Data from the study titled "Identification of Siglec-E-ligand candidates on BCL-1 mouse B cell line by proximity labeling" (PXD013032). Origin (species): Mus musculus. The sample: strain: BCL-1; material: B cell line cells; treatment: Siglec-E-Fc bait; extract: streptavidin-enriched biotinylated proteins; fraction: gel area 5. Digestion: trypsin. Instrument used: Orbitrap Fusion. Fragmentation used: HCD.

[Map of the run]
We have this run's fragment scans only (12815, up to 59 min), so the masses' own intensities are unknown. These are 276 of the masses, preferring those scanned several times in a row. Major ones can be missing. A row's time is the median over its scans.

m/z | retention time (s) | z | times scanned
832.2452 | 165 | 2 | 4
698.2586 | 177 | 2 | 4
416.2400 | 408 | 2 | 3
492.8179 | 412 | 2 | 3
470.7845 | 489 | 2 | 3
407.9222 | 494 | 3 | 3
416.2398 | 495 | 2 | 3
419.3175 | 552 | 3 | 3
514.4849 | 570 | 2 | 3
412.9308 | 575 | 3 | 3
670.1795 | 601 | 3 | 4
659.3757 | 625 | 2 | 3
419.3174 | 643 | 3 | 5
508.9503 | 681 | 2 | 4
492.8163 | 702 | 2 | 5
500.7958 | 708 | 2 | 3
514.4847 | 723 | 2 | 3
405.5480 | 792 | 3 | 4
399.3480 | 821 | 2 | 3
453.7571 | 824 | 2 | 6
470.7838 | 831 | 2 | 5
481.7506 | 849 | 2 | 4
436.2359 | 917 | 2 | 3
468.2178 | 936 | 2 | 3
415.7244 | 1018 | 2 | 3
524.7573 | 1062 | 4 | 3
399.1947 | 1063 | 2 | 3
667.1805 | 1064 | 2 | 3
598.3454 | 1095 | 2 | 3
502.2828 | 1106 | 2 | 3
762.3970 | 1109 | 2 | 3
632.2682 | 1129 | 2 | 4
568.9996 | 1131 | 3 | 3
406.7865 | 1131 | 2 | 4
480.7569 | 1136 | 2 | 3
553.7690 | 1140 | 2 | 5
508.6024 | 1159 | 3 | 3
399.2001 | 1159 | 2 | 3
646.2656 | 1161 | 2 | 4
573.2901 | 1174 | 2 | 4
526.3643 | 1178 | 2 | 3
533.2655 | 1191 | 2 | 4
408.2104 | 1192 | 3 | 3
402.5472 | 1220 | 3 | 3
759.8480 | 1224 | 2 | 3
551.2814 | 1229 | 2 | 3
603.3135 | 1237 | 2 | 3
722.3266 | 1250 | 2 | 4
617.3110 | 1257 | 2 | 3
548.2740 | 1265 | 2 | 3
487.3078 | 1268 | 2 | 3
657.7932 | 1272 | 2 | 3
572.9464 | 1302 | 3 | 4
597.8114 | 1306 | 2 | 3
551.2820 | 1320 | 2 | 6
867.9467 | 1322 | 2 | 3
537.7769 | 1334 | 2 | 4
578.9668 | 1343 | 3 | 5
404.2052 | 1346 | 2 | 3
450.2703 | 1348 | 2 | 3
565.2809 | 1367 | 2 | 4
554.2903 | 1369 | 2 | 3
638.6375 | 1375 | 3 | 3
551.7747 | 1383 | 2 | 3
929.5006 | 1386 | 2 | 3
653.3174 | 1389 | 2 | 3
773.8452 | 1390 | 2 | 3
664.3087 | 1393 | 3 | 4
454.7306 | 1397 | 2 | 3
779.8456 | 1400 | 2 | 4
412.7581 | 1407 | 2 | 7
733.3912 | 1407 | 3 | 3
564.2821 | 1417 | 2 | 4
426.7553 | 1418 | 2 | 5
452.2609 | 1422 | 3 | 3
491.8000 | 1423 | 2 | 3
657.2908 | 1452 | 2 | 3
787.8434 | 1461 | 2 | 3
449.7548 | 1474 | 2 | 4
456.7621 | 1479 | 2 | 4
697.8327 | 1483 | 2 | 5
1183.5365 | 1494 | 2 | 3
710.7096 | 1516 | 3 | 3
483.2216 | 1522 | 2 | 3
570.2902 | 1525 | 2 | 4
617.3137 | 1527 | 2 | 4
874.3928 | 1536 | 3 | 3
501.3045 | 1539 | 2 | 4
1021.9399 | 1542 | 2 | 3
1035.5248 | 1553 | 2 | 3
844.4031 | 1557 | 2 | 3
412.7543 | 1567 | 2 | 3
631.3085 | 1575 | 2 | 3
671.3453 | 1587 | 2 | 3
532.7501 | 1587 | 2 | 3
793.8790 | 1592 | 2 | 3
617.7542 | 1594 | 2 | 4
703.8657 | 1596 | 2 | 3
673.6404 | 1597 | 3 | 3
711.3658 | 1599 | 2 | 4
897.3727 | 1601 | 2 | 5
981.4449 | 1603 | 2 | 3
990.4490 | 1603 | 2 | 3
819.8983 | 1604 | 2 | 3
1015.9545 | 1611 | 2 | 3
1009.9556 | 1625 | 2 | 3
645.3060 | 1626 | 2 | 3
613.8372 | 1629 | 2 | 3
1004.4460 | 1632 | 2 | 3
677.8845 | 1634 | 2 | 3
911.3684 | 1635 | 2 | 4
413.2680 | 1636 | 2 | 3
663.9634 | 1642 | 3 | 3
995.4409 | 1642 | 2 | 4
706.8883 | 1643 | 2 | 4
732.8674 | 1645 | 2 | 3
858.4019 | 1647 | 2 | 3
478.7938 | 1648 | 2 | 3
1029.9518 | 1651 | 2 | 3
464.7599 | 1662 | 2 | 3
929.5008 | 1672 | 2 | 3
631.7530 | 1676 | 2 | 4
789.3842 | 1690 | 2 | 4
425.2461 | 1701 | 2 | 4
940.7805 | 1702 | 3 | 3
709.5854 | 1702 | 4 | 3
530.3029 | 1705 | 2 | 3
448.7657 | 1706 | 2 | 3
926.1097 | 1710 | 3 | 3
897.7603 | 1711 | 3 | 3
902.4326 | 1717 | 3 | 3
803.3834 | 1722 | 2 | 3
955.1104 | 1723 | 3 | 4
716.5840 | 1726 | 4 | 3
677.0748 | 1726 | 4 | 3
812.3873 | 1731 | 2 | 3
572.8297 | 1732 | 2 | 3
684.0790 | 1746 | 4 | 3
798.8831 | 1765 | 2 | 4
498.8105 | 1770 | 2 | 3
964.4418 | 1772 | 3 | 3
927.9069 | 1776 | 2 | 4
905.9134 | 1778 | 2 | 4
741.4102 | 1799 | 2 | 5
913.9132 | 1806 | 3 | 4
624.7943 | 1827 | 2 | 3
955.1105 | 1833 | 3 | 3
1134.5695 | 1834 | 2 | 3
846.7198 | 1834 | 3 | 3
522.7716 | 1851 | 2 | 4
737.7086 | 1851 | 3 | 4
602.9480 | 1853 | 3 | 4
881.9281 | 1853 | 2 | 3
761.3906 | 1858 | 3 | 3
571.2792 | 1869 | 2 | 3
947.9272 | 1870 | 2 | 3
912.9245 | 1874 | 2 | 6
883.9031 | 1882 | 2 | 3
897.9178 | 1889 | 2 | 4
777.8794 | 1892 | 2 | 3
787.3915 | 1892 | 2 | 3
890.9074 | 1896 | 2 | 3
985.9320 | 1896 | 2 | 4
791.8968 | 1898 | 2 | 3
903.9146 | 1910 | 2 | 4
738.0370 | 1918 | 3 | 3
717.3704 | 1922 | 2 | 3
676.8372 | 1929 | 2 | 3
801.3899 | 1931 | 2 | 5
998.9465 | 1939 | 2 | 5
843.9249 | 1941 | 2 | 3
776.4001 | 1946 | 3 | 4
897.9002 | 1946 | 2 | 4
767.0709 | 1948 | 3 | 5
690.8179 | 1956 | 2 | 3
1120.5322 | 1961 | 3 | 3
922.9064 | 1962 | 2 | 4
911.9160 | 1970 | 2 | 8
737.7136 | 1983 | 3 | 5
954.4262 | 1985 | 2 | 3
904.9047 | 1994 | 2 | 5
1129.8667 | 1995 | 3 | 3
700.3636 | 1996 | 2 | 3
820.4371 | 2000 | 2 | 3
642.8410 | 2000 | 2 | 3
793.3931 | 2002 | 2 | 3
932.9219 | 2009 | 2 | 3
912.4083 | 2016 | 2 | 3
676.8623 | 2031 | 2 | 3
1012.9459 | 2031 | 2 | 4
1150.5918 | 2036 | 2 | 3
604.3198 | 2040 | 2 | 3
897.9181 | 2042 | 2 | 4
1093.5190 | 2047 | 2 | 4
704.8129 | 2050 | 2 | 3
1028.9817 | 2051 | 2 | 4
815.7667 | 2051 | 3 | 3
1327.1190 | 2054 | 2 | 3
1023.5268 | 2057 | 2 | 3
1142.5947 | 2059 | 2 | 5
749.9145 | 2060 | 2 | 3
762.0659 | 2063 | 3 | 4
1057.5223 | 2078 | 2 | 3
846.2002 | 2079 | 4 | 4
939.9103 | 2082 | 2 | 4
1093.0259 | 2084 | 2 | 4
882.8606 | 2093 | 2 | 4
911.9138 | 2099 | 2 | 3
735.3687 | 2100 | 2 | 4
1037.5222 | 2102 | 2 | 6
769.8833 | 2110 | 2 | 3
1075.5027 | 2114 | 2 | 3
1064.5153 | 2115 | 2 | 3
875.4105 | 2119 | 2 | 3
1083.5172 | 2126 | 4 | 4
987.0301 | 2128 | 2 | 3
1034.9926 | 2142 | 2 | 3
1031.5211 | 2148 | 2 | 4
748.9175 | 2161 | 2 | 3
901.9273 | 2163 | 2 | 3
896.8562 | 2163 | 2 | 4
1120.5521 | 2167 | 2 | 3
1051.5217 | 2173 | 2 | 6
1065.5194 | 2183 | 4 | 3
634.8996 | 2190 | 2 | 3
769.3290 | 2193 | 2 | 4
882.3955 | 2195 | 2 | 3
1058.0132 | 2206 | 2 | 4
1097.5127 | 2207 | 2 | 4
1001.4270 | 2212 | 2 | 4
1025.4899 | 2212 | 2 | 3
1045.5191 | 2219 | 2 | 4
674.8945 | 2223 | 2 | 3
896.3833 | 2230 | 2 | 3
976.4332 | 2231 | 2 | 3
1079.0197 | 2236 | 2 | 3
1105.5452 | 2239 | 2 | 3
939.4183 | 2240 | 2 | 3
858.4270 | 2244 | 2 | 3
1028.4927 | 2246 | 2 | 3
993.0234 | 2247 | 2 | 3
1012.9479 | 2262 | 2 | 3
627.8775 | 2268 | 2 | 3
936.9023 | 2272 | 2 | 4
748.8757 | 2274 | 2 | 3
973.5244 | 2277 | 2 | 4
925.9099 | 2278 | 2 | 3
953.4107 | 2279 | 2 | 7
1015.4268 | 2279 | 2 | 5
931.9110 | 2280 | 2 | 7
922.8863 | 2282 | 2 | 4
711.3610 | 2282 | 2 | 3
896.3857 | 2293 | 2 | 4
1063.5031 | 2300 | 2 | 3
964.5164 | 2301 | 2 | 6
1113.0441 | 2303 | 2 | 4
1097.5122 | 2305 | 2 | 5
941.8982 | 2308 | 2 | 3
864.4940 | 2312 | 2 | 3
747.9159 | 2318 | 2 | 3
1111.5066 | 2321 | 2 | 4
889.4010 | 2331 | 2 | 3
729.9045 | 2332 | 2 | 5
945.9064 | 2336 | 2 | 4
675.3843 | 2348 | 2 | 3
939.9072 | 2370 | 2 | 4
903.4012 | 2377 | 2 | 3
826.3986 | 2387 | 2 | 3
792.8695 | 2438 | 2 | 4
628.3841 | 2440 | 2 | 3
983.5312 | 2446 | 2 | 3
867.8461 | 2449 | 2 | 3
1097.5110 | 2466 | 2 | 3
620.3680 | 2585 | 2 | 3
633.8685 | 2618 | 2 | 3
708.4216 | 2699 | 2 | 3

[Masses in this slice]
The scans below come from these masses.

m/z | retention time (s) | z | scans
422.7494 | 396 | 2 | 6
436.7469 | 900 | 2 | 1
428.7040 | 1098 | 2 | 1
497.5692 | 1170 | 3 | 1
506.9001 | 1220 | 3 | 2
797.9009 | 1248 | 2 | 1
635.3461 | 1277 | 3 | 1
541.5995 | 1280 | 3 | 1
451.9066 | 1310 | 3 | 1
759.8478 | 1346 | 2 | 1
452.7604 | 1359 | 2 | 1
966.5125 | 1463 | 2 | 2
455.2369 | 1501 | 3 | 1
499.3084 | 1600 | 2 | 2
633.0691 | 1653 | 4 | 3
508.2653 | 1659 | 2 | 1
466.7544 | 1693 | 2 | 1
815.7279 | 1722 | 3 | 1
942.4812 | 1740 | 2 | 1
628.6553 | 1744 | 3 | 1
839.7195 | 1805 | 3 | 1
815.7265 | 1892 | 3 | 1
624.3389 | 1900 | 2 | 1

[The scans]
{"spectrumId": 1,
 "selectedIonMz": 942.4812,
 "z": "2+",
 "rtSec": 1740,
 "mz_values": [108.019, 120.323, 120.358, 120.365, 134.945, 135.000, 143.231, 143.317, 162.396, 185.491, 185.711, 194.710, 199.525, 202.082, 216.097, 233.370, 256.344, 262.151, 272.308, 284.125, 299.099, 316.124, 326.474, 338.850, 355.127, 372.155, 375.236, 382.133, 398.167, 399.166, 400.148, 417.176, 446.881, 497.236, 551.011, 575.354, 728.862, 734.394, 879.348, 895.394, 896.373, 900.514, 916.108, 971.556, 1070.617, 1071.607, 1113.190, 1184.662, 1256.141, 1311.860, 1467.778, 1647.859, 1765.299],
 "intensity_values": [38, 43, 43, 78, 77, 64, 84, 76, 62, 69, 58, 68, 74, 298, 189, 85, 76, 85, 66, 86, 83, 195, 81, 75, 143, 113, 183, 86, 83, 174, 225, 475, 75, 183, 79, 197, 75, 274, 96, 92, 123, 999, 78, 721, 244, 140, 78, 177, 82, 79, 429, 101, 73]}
Interpretation: SNNTPDANVAPEVTVLSR (high)
Annotated peaks: 202.08 b2 | 216.10 int. NT | 262.15 y2 | 284.13 int. PDA | 299.10 b3-NH3 | 316.12 b3 | 375.24 y3 | 398.17 int. PDAN | 399.17 b4-H2O | 400.15 b4-NH3 | 417.18 b4 | 497.24 int. PDANV | 575.35 y5 | 734.39 y14^2+ | 895.39 b9-H2O | 896.37 b9-NH3 | 900.51 y8 | 971.56 y9 | 1070.62 y10 | 1184.66 y11 | 1467.78 y14

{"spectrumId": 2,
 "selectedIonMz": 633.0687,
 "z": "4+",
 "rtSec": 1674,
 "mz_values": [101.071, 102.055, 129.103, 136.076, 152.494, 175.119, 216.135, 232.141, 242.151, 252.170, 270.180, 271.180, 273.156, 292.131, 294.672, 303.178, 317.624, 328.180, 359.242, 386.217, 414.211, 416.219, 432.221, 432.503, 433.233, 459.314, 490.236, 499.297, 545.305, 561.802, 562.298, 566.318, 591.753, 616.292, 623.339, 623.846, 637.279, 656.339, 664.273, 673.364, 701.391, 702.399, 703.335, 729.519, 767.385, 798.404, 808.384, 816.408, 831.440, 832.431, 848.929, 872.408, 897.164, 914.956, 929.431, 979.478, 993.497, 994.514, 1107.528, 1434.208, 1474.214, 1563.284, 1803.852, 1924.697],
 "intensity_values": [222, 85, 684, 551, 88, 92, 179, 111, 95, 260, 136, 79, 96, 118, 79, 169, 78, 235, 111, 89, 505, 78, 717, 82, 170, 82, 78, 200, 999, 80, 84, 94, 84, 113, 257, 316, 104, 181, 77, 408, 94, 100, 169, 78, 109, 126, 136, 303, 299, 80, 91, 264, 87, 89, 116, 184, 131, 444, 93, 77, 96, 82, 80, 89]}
Interpretation: SKAEAESLYQSKYEELQIT[Formyl]AGR (fairly high)
Annotated peaks: 101.07 Imm-Q | 102.06 Imm-E | 136.08 Imm-Y | 175.12 y1 | 216.14 b2 | 232.14 y2 | 242.15 int. LQ | 273.16 y5^2+ | 292.13 int. YQ | 303.18 y3 | 328.18 y6-H2O^2+ | 414.21 y4-H2O | 416.22 b4 | 432.22 y4 | 490.24 b9^2+ | 545.31 y5 | 616.29 b6 | 656.34 y6-NH3 | 673.36 y6 | 703.34 b7 | 767.39 y13-NH3^2+ | 798.40 b8-H2O | 816.41 b8 | 872.41 b15^2+ | 979.48 b9 | 1107.53 b10

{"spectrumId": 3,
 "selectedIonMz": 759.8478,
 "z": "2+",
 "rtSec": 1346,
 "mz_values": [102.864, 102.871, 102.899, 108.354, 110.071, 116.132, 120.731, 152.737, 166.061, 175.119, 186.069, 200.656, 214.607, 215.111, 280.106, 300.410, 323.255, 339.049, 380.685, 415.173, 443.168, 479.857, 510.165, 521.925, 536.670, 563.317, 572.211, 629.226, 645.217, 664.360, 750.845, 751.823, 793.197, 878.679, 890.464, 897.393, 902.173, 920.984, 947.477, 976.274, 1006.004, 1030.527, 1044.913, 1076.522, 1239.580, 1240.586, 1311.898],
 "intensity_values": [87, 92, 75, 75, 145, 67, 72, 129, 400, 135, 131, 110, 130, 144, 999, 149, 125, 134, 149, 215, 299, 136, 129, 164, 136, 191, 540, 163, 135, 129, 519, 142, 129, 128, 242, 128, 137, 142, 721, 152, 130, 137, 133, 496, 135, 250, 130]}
Interpretation: [Formyl]-HNYEGPETSTSLR (fairly high)
Annotated peaks: 110.07 Imm-H | 166.06 b1 | 175.12 y1 | 280.11 b2 | 415.17 a3 | 443.17 b3 | 563.32 y5 | 572.21 b4 | 629.23 b5 | 664.36 y6 | 750.85 precursor-H2O^2+ | 890.46 y8 | 947.48 y9 | 1076.52 y10 | 1239.58 y11

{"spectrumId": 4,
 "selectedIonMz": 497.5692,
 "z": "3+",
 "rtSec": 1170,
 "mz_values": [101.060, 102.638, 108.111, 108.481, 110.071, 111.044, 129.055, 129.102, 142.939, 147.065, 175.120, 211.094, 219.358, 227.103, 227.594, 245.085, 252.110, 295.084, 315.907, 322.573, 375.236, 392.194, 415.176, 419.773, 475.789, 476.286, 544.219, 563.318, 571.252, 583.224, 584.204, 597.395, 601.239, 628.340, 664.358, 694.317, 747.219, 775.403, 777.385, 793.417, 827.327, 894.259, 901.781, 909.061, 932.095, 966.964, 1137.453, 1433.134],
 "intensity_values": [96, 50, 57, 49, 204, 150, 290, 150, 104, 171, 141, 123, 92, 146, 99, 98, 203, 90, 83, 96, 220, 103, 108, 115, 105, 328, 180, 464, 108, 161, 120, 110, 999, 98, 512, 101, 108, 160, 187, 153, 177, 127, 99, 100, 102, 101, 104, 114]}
Relative to scan 3, the neutral mass is about 28.00 Da lighter. The peaks in common include scan 3's y1, y5 and y6. Shifted by that mass: scan 3's b2 to 252.11, b3 to 415.18, b4 to 544.22, b5 to 601.24.
Interpretation: HNYEGPETSTSLR (high)
Annotated peaks: 110.07 Imm-H | 175.12 y1 | 227.10 int. PE | 252.11 b2 | 375.24 y3 | 415.18 b3 | 476.29 y4 | 544.22 b4 | 563.32 y5 | 583.22 b5-H2O | 601.24 b5 | 664.36 y6 | 775.40 y7-H2O | 793.42 y7 | 827.33 b7

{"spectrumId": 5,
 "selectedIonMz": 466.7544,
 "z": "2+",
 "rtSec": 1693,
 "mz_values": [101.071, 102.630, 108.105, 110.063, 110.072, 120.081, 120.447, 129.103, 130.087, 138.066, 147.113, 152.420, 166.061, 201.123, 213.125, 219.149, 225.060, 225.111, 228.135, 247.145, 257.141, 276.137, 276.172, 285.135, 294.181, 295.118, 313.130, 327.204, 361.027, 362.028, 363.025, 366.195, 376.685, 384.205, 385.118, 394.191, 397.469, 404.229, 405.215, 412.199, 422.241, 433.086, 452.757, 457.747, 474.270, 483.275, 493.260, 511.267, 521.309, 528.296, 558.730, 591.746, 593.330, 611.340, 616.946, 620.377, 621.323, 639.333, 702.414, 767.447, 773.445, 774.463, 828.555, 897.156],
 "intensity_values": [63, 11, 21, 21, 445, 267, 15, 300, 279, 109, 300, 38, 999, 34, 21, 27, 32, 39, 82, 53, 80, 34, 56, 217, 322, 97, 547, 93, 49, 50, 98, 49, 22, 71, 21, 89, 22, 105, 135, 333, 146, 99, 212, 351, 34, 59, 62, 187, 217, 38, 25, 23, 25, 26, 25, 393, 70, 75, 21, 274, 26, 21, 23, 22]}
Interpretation: [Formyl]-HFVVQFK (fairly high)
Annotated peaks: 101.07 Imm-Q | 110.07 Imm-H | 120.08 Imm-F | 129.10 y1-H2O | 130.09 y1-NH3 | 138.07 a1 | 147.11 y1 | 166.06 b1 | 219.15 int. FV-CO | 228.14 int. VQ | 247.15 int. FV | 276.14 int. QF | 276.17 y2-H2O | 285.14 a2 | 294.18 y2 | 295.12 b2-H2O | 313.13 b2 | 327.20 int. VVQ | 384.21 a3 | 394.19 b3-H2O | 404.23 y3-H2O | 405.22 y3-NH3 | 412.20 b3 | 422.24 y3 | 457.75 precursor-H2O^2+ | 474.27 int. FVVQ | 483.28 a4 | 493.26 b4-H2O | 511.27 b4 | 521.31 y4 | 620.38 y5 | 639.33 b5 | 767.45 y6

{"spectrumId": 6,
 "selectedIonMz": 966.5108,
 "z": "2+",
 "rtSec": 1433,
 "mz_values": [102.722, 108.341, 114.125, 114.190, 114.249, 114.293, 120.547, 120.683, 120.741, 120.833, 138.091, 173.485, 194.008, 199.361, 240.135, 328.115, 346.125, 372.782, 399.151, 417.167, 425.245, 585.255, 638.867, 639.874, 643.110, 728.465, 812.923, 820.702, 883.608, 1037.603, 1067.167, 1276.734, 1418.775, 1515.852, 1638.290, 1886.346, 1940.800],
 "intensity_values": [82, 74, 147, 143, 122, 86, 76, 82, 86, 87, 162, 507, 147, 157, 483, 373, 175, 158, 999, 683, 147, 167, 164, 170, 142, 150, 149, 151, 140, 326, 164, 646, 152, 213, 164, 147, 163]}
Interpretation: [Formyl]-SETAPAAPAAPAPAEKTPVK (very low); or S[Formyl]ETAPAAPAAPAPAEKTPVK (very low)
Annotated peaks, assuming the first: 240.14 int. APA | 328.12 b3-H2O | 346.13 b3 | 399.15 b4-H2O | 417.17 b4 | 585.26 b6 | 638.87 y13^2+ | 1037.60 y10 | 1276.73 y13 | 1418.78 y15 | 1515.85 y16

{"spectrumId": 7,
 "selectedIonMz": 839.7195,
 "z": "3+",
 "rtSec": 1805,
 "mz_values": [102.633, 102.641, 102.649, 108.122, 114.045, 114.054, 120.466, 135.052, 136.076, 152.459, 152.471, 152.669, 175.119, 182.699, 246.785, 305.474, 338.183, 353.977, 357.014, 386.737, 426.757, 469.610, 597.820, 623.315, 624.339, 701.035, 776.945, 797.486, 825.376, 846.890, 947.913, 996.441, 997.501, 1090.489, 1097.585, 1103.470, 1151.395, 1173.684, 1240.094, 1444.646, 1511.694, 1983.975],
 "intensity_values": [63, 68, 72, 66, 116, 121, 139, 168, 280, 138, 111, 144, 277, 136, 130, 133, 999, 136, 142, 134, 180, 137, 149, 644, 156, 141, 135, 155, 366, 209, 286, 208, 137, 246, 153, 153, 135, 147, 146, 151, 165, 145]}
Interpretation: [Formyl]-YIYNREEYVRYDSDVGEYR (very low)
Annotated peaks: 136.08 Imm-Y | 175.12 y1 | 338.18 y2 | 623.32 y5 | 825.38 y7 | 846.89 b12^2+ | 947.91 b14^2+ | 996.44 b7 | 1090.49 b17^2+ | 1103.47 y9

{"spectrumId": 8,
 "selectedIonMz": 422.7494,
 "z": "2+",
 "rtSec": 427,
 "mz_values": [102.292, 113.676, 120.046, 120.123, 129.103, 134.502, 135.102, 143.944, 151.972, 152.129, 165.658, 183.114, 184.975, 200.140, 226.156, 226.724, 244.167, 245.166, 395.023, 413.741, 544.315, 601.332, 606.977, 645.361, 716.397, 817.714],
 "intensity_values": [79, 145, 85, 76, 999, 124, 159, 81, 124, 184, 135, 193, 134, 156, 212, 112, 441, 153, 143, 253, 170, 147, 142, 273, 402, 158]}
Interpretation: KATGAATPK (high)
Annotated peaks: 129.10 y1-H2O | 183.11 b2-NH3 | 200.14 b2 | 226.16 y2-H2O | 244.17 y2 | 413.74 precursor-H2O^2+ | 544.32 y6 | 601.33 b7 | 645.36 y7 | 716.40 y8

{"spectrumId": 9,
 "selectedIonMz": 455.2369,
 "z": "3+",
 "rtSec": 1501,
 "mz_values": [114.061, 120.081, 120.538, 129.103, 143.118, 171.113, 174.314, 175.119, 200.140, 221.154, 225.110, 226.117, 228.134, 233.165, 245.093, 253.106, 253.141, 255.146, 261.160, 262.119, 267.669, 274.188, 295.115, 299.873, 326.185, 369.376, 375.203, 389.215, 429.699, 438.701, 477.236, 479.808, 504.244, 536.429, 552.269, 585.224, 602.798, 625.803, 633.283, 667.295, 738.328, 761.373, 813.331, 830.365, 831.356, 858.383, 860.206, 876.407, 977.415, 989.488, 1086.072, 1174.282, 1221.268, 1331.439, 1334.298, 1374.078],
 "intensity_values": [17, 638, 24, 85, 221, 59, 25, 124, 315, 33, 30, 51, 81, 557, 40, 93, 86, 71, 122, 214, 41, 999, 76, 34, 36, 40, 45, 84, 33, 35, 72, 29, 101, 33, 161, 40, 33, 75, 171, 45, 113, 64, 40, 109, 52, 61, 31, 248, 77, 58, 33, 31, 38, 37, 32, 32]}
Interpretation: LFNLS[Formyl]KEDDVR (fairly high)
Annotated peaks: 120.08 Imm-F | 175.12 y1 | 200.14 int. NL-CO | 228.13 int. NL | 233.17 a2 | 261.16 b2 | 262.12 int. FN | 274.19 y2 | 375.20 b3 | 389.22 y3 | 429.70 y7-H2O^2+ | 438.70 y7^2+ | 504.24 y4 | 552.27 y9^2+ | 625.80 y10^2+ | 633.28 y5 | 761.37 y6 | 876.41 y7 | 989.49 y8

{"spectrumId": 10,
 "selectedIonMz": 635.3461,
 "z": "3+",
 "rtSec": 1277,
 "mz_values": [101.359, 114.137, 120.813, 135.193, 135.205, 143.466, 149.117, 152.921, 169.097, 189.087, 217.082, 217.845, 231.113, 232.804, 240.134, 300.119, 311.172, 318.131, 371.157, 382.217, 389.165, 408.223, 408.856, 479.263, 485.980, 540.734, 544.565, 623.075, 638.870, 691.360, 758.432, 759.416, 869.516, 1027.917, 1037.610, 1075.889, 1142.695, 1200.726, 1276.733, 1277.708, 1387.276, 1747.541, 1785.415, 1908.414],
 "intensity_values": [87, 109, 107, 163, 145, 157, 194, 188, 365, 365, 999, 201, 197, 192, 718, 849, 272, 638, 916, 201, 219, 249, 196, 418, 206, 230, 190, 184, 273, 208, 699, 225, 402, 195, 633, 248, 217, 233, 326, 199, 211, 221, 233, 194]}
Interpretation: SETAPAAPAAPAPAEKTPVK (fairly high)
Annotated peaks: 169.10 int. AP | 189.09 a2 | 217.08 b2 | 240.13 int. APA | 300.12 b3-H2O | 311.17 int. APAA | 318.13 b3 | 371.16 b4-H2O | 389.17 b4 | 408.22 int. PAAPA | 479.26 int. PAAPAA | 638.87 y13^2+ | 758.43 y16^2+ | 869.52 y8 | 1037.61 y10 | 1276.73 y13

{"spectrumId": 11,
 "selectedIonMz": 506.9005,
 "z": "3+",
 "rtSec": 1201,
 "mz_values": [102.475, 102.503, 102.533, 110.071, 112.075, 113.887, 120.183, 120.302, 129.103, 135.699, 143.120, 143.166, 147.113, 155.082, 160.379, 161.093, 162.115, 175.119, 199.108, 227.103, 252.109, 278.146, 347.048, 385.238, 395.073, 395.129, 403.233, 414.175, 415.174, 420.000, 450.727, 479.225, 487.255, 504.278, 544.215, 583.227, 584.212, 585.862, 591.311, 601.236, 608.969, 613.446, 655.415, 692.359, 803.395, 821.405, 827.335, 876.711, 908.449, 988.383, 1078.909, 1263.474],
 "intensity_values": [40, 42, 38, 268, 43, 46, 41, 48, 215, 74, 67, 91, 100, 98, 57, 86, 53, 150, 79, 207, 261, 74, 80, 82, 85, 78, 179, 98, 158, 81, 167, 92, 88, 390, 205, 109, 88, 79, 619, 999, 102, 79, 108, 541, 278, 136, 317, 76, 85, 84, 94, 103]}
Against scan 4, the neutral mass is about 27.99 Da heavier. The peaks in common include scan 4's b2, b3, b4, b5, b7 and y1. Moved by the same mass: that scan's y3 to 403.23, y4 to 504.28, y5 to 591.31, y6 to 692.36, y7 to 821.41.
Interpretation: HNYEGPETSTS[Formyl]LR (fairly high)
Annotated peaks: 110.07 Imm-H | 155.08 int. GP | 175.12 y1 | 199.11 int. PE-CO | 227.10 int. PE | 252.11 b2 | 403.23 y3 | 414.18 b7^2+ | 415.17 b3 | 450.73 y8-H2O^2+ | 487.26 y4-NH3 | 504.28 y4 | 544.22 b4 | 583.23 b5-H2O | 584.21 b5-NH3 | 591.31 y5 | 601.24 b5 | 692.36 y6 | 803.40 y7-H2O | 821.41 y7 | 827.34 b7

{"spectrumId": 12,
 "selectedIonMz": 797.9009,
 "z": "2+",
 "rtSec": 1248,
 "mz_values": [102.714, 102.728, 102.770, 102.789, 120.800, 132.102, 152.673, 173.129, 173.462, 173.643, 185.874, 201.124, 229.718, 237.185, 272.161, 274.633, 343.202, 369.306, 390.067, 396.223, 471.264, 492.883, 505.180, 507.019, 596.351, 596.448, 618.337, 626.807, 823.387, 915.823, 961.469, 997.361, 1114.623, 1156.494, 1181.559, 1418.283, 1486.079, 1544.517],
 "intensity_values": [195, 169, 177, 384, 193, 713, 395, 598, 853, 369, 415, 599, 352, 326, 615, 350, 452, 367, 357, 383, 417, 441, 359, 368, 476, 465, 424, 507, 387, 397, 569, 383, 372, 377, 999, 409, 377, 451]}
Interpretation: SLAAAGYDVEKNNSR (high)
Annotated peaks: 173.13 a2 | 201.12 b2 | 272.16 b3 | 343.20 b4 | 396.22 b5-H2O | 471.26 b6 | 618.34 y5 | 626.81 y11^2+ | 961.47 y8 | 1181.56 y10

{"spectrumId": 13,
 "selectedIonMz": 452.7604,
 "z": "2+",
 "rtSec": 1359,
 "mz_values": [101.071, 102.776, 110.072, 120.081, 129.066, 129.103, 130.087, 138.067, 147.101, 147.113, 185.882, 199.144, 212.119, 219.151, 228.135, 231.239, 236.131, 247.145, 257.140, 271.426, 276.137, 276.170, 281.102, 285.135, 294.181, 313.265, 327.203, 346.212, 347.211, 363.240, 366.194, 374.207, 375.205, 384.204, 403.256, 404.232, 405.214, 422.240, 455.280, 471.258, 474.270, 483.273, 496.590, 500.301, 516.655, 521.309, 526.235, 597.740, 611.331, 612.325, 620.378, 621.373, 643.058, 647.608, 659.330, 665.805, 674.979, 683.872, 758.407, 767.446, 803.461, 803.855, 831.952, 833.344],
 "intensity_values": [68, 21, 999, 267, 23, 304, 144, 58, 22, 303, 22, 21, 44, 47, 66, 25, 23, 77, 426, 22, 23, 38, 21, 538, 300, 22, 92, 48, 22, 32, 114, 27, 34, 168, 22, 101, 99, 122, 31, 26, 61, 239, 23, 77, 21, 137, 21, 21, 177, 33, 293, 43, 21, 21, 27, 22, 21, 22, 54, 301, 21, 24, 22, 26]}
Compared with scan 5, the neutral mass is about 27.99 Da lighter. The peaks in common include scan 5's y1, y2, y3, y4, y5 and y6. Shifted by that mass: that scan's b2 to 285.14, b3 to 384.20, b4 to 483.27, b5 to 611.33.
Interpretation: HFVVQFK (high)
Annotated peaks: 101.07 Imm-Q | 110.07 Imm-H | 120.08 Imm-F | 129.10 y1-H2O | 130.09 y1-NH3 | 147.11 y1 | 199.14 int. VV | 219.15 int. FV-CO | 228.14 int. VQ | 247.15 int. FV | 257.14 a2 | 276.14 int. QF | 276.17 y2-H2O | 285.14 b2 | 294.18 y2 | 327.20 int. VVQ | 346.21 int. FVV | 366.19 b3-H2O | 375.21 int. VQF | 384.20 b3 | 404.23 y3-H2O | 405.21 y3-NH3 | 422.24 y3 | 455.28 a4 | 474.27 int. FVVQ | 483.27 b4 | 521.31 y4 | 611.33 b5 | 620.38 y5 | 758.41 b6 | 767.45 y6

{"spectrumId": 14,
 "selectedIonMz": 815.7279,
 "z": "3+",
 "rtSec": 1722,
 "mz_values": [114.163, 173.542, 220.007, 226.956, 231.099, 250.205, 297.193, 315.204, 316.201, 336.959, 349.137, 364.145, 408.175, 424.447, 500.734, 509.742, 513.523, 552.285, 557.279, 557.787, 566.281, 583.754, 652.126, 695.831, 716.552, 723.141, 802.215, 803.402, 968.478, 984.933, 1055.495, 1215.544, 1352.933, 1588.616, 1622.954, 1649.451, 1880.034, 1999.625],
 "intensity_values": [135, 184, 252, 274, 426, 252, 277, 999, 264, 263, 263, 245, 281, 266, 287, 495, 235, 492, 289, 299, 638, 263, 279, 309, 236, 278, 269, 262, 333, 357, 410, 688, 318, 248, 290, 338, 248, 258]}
Interpretation: TEALNHHNTLVC[Carbamidomethyl]SVT[Formyl]DFYPAK (very low)
Annotated peaks: 231.10 b2 | 297.19 y3-H2O | 315.20 y3 | 500.73 b9-H2O^2+ | 509.74 b9^2+ | 557.28 b10-H2O^2+ | 566.28 b10^2+ | 695.83 b12^2+ | 968.48 y8 | 1055.50 y9 | 1215.54 y10

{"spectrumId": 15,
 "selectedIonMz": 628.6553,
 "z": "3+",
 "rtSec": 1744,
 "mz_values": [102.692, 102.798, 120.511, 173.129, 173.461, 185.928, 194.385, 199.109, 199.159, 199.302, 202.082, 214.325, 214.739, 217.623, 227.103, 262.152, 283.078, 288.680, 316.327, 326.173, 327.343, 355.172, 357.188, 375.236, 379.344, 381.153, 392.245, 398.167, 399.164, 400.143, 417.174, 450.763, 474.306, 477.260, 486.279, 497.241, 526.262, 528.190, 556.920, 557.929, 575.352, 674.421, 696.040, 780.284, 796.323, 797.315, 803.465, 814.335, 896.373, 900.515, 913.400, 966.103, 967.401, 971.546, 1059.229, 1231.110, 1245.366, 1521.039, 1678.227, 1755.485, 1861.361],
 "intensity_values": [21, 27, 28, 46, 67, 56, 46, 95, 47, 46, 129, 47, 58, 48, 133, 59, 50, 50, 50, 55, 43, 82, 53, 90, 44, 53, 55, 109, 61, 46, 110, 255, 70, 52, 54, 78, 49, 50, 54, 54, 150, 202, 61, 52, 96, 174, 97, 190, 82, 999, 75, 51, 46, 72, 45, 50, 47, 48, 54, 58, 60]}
The same neutral mass as scan 1, at another charge and at about the same time. Recurring here: scan 1's b2, b4, y2, y3, y5, y8 and y9.
Interpretation: SNNTPDANVAPEVTVLSR (high)
Annotated peaks: 199.11 int. TP | 202.08 b2 | 227.10 int. PE | 262.15 y2 | 326.17 int. PEV | 375.24 y3 | 398.17 int. PDAN | 399.16 b4-H2O | 400.14 b4-NH3 | 417.17 b4 | 450.76 y8^2+ | 474.31 y4 | 486.28 y9^2+ | 575.35 y5 | 674.42 y6 | 796.32 b8-H2O | 797.32 b8-NH3 | 803.47 y7 | 814.34 b8 | 896.37 b9-NH3 | 900.52 y8 | 913.40 b9 | 971.55 y9

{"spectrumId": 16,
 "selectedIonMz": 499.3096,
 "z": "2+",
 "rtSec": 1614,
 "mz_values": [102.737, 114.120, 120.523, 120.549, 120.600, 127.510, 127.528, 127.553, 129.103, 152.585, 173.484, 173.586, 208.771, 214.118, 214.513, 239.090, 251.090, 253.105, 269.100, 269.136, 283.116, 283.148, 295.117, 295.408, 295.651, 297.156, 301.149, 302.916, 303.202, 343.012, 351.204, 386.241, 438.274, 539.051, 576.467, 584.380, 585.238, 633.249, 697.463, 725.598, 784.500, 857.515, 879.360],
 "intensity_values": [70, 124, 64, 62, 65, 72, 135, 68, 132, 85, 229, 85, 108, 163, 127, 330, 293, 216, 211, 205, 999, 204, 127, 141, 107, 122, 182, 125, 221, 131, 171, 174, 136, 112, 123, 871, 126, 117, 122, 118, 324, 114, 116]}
Interpretation: GGVSLPALK[Formyl]K (very low)
Annotated peaks: 129.10 y1-H2O | 214.12 b3 | 301.15 b4 | 303.20 y2 | 438.27 int. PALK[Formyl] | 584.38 y5 | 697.46 y6 | 784.50 y7

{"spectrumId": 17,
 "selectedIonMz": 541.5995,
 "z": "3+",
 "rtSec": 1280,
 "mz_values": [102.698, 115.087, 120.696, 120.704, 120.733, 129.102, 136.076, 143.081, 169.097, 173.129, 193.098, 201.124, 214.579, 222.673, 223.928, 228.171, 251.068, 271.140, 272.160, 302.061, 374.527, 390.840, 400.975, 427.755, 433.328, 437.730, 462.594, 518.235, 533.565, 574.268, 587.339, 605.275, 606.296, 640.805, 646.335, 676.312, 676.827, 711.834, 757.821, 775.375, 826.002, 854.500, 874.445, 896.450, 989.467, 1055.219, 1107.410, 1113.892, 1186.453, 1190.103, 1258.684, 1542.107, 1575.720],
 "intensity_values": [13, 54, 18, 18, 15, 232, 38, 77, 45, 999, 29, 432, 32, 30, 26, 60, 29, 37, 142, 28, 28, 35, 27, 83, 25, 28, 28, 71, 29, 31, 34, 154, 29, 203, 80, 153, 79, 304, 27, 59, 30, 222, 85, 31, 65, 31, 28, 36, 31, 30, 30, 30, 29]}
Against scan 12, this peptide measures about 27.99 Da heavier. Recurring here: that scan's b2 and b3. Moved by the same mass, divided by the ion's charge: that scan's y5 to 646.34, y8 to 989.47, y11^2+ to 640.81.
Interpretation: SLAAAGYDVEKNNS[Formyl]R (fairly high)
Annotated peaks: 115.09 int. AA-CO | 136.08 Imm-Y | 143.08 int. AA | 173.13 a2 | 201.12 b2 | 271.14 int. AAAG | 272.16 b3 | 437.73 y7^2+ | 518.24 y4 | 605.28 y10^2+ | 640.81 y11^2+ | 646.34 y5 | 676.31 y12^2+ | 711.83 y13^2+ | 775.38 y6 | 874.45 y7 | 989.47 y8

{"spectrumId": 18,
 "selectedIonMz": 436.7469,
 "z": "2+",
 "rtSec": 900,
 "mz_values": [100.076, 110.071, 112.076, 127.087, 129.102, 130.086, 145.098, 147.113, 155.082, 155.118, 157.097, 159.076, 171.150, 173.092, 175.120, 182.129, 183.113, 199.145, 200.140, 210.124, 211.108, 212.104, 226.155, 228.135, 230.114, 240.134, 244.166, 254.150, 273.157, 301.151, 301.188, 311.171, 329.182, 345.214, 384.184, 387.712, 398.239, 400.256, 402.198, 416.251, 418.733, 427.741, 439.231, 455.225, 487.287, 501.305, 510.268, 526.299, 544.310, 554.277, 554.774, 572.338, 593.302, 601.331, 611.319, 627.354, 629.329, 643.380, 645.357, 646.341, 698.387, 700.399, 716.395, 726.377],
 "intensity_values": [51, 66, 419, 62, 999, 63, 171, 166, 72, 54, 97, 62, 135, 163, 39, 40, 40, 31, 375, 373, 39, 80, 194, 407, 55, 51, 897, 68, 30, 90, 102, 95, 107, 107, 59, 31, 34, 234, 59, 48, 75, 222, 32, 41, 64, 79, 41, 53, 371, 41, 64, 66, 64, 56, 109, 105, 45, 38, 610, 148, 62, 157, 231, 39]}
Relative to scan 8, this peptide measures about 28.00 Da heavier. Shared peaks include scan 8's y2, y6, y7 and y8. Shifted by that mass: that scan's b2 to 228.14, b7 to 629.33.
Interpretation: [Formyl]-KATGAATPK (medium); or K[Formyl]ATGAATPK (very low)
Annotated peaks, assuming the first: 129.10 a1 | 130.09 y1-NH3 | 145.10 int. AT-CO | 147.11 y1 | 155.08 int. AT-H2O | 157.10 b1 | 159.08 int. TG | 173.09 int. AT | 200.14 a2 | 210.12 b2-H2O | 211.11 b2-NH3 | 212.10 int. ATG-H2O | 226.16 y2-H2O | 228.14 b2 | 230.11 int. ATG | 244.17 y2 | 301.15 int. ATGA | 301.19 a3 | 311.17 b3-H2O | 329.18 b3 | 345.21 y3 | 398.24 y4-H2O | 416.25 y4 | 427.74 precursor-H2O^2+ | 439.23 b5-H2O | 487.29 y5 | 510.27 b6-H2O | 526.30 y6-H2O | 544.31 y6 | 601.33 a7 | 611.32 b7-H2O | 629.33 b7 | 645.36 y7 | 698.39 y8-H2O | 716.40 y8 | 726.38 b8

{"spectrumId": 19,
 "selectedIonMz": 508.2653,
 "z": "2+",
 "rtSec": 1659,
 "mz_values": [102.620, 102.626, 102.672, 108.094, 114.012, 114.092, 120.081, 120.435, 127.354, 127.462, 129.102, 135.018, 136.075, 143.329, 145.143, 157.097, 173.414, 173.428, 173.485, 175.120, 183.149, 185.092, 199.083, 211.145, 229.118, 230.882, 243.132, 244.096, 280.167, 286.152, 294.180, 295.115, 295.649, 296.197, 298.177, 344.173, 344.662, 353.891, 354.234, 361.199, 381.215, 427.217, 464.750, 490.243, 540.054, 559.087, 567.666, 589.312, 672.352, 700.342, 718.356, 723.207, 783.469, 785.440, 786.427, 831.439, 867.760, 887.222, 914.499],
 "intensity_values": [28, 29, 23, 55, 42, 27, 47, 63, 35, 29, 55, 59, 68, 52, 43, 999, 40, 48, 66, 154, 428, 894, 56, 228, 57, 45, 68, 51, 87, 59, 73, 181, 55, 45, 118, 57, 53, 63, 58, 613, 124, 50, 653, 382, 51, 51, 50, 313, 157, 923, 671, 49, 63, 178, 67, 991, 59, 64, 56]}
Interpretation: SPIT[Formyl]VEWR (fairly high)
Annotated peaks: 157.10 a2 | 175.12 y1 | 183.15 int. PI-CO | 185.09 b2 | 211.15 int. PI | 229.12 int. T[Formyl]V | 280.17 b3-H2O | 286.15 y4-H2O^2+ | 298.18 b3 | 344.17 y2-NH3 | 361.20 y2 | 427.22 b4 | 464.75 y7^2+ | 490.24 y3 | 589.31 y4 | 700.34 y5-H2O | 718.36 y5 | 831.44 y6

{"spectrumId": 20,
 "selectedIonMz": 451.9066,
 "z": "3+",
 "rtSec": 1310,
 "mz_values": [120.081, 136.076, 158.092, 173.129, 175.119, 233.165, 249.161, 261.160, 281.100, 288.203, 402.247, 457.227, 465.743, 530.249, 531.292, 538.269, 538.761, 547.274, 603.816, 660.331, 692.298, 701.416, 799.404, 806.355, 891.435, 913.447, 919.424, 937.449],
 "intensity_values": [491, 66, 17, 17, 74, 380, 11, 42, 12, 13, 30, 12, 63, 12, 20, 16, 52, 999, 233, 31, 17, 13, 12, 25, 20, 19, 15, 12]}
Interpretation: FIYNREENLR (high)
Annotated peaks: 120.08 Imm-F | 136.08 Imm-Y | 158.09 y1-NH3 | 175.12 y1 | 233.17 a2 | 261.16 b2 | 288.20 y2 | 402.25 y3 | 457.23 y7-NH3^2+ | 465.74 y7^2+ | 531.29 y4 | 538.27 b4 | 538.76 y8-NH3^2+ | 547.27 y8^2+ | 603.82 y9^2+ | 660.33 y5 | 799.40 y6-NH3 | 913.45 y7-NH3

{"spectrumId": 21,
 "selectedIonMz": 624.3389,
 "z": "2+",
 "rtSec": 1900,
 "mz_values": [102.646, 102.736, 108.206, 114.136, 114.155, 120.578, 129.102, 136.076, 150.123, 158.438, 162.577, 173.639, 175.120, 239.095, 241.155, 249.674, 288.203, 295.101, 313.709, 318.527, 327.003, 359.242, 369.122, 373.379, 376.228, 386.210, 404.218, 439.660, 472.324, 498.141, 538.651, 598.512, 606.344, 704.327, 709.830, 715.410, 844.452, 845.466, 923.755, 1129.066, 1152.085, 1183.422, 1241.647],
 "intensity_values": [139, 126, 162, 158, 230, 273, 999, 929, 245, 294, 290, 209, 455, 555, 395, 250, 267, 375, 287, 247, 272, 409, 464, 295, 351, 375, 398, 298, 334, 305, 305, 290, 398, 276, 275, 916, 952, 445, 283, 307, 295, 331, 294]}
Interpretation: [Formyl]-LVYDGIRDIR (fairly high)
Annotated peaks: 136.08 Imm-Y | 175.12 y1 | 241.16 b2 | 288.20 y2 | 376.23 a3 | 386.21 b3-H2O | 404.22 b3 | 844.45 y7 | 845.47 b7

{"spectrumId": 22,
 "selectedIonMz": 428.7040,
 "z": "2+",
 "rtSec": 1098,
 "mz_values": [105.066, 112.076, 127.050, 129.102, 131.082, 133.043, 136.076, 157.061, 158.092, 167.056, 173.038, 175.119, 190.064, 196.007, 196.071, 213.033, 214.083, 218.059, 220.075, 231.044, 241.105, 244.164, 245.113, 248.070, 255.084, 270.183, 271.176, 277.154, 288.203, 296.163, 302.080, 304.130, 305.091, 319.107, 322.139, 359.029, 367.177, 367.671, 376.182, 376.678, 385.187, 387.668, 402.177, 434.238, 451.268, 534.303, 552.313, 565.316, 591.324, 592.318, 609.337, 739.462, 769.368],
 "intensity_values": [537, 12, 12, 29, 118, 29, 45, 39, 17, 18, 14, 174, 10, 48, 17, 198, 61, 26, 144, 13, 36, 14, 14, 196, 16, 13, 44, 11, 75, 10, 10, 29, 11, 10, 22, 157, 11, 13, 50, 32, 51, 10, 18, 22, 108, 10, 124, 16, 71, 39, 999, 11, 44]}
Interpretation: SC[Carbamidomethyl]GTYLR (high)
Annotated peaks: 133.04 Imm-C(cam) | 136.08 Imm-Y | 158.09 y1-NH3 | 175.12 y1 | 190.06 int. C[Carbamidomethyl]G-CO | 218.06 int. C[Carbamidomethyl]G | 220.08 a2 | 248.07 b2 | 271.18 y2-NH3 | 277.15 int. YL | 288.20 y2 | 296.16 y5-H2O^2+ | 304.13 int. GTY-H2O | 305.09 b3 | 319.11 int. C[Carbamidomethyl]GT | 322.14 int. GTY | 376.18 y6-H2O^2+ | 376.68 y6-NH3^2+ | 385.19 y6^2+ | 434.24 y3-NH3 | 451.27 y3 | 534.30 y4-H2O | 552.31 y4 | 591.32 y5-H2O | 609.34 y5 | 769.37 y6

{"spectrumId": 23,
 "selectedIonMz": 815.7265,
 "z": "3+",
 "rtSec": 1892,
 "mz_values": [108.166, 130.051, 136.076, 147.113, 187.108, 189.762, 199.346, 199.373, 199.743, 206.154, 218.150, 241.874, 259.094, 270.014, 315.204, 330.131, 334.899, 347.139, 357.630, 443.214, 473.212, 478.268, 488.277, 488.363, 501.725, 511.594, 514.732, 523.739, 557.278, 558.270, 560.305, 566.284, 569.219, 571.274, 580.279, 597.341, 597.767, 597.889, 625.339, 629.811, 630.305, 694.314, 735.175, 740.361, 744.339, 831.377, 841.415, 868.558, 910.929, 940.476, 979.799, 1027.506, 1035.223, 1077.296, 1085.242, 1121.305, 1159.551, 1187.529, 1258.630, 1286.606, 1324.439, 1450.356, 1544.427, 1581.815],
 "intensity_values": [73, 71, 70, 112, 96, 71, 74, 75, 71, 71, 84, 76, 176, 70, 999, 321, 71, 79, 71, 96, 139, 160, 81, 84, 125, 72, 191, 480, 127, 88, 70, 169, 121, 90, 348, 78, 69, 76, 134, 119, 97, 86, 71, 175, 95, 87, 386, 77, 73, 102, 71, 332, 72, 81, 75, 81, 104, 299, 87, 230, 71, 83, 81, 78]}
Interpretation: [Formyl]-TEALNHHNTLVC[Carbamidomethyl]SVTDFYPAK (low); or T[Formyl]EALNHHNTLVC[Carbamidomethyl]SVTDFYPAK (very low)
Annotated peaks, assuming the first: 130.05 b1 | 136.08 Imm-Y | 147.11 y1 | 187.11 int. SV | 218.15 y2 | 259.09 b2 | 315.20 y3 | 330.13 b3 | 347.14 int. VC[Carbamidomethyl]S | 443.21 b4 | 473.21 b8^2+ | 478.27 y4 | 514.73 b9-H2O^2+ | 523.74 b9^2+ | 571.27 b10-H2O^2+ | 580.28 b10^2+ | 625.34 y5 | 629.81 b11^2+ | 694.31 b6 | 740.36 y6 | 744.34 b13-H2O^2+ | 831.38 b7 | 841.42 y7 | 910.93 b16^2+ | 940.48 y8 | 1027.51 y9 | 1159.55 b10 | 1187.53 y10 | 1258.63 b11 | 1286.61 y11

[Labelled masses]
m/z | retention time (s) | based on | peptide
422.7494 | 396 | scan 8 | KATGAATPK
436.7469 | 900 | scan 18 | [Formyl]-KATGAATPK (site uncertain)
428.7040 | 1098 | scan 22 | SC[Carbamidomethyl]GTYLR
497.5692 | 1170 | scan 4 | HNYEGPETSTSLR
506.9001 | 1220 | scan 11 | HNYEGPETSTS[Formyl]LR
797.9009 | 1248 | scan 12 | SLAAAGYDVEKNNSR
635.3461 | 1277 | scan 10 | SETAPAAPAAPAPAEKTPVK
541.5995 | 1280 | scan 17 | SLAAAGYDVEKNNS[Formyl]R
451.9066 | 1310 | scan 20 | FIYNREENLR
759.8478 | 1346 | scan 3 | [Formyl]-HNYEGPETSTSLR
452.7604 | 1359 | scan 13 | HFVVQFK
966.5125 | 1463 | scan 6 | [Formyl]-SETAPAAPAAPAPAEKTPVK (only a guess)
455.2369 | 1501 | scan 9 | LFNLS[Formyl]KEDDVR
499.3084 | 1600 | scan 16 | GGVSLPALK[Formyl]K (only a guess)
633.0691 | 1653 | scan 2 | SKAEAESLYQSKYEELQIT[Formyl]AGR
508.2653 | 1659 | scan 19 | SPIT[Formyl]VEWR
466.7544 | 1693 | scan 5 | [Formyl]-HFVVQFK
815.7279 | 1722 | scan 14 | TEALNHHNTLVC[Carbamidomethyl]SVT[Formyl]DFYPAK (only a guess)
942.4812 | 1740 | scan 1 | SNNTPDANVAPEVTVLSR
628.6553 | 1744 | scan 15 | SNNTPDANVAPEVTVLSR
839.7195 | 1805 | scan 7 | [Formyl]-YIYNREEYVRYDSDVGEYR (only a guess)
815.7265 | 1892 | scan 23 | [Formyl]-TEALNHHNTLVC[Carbamidomethyl]SVTDFYPAK (site uncertain)
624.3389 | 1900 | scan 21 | [Formyl]-LVYDGIRDIR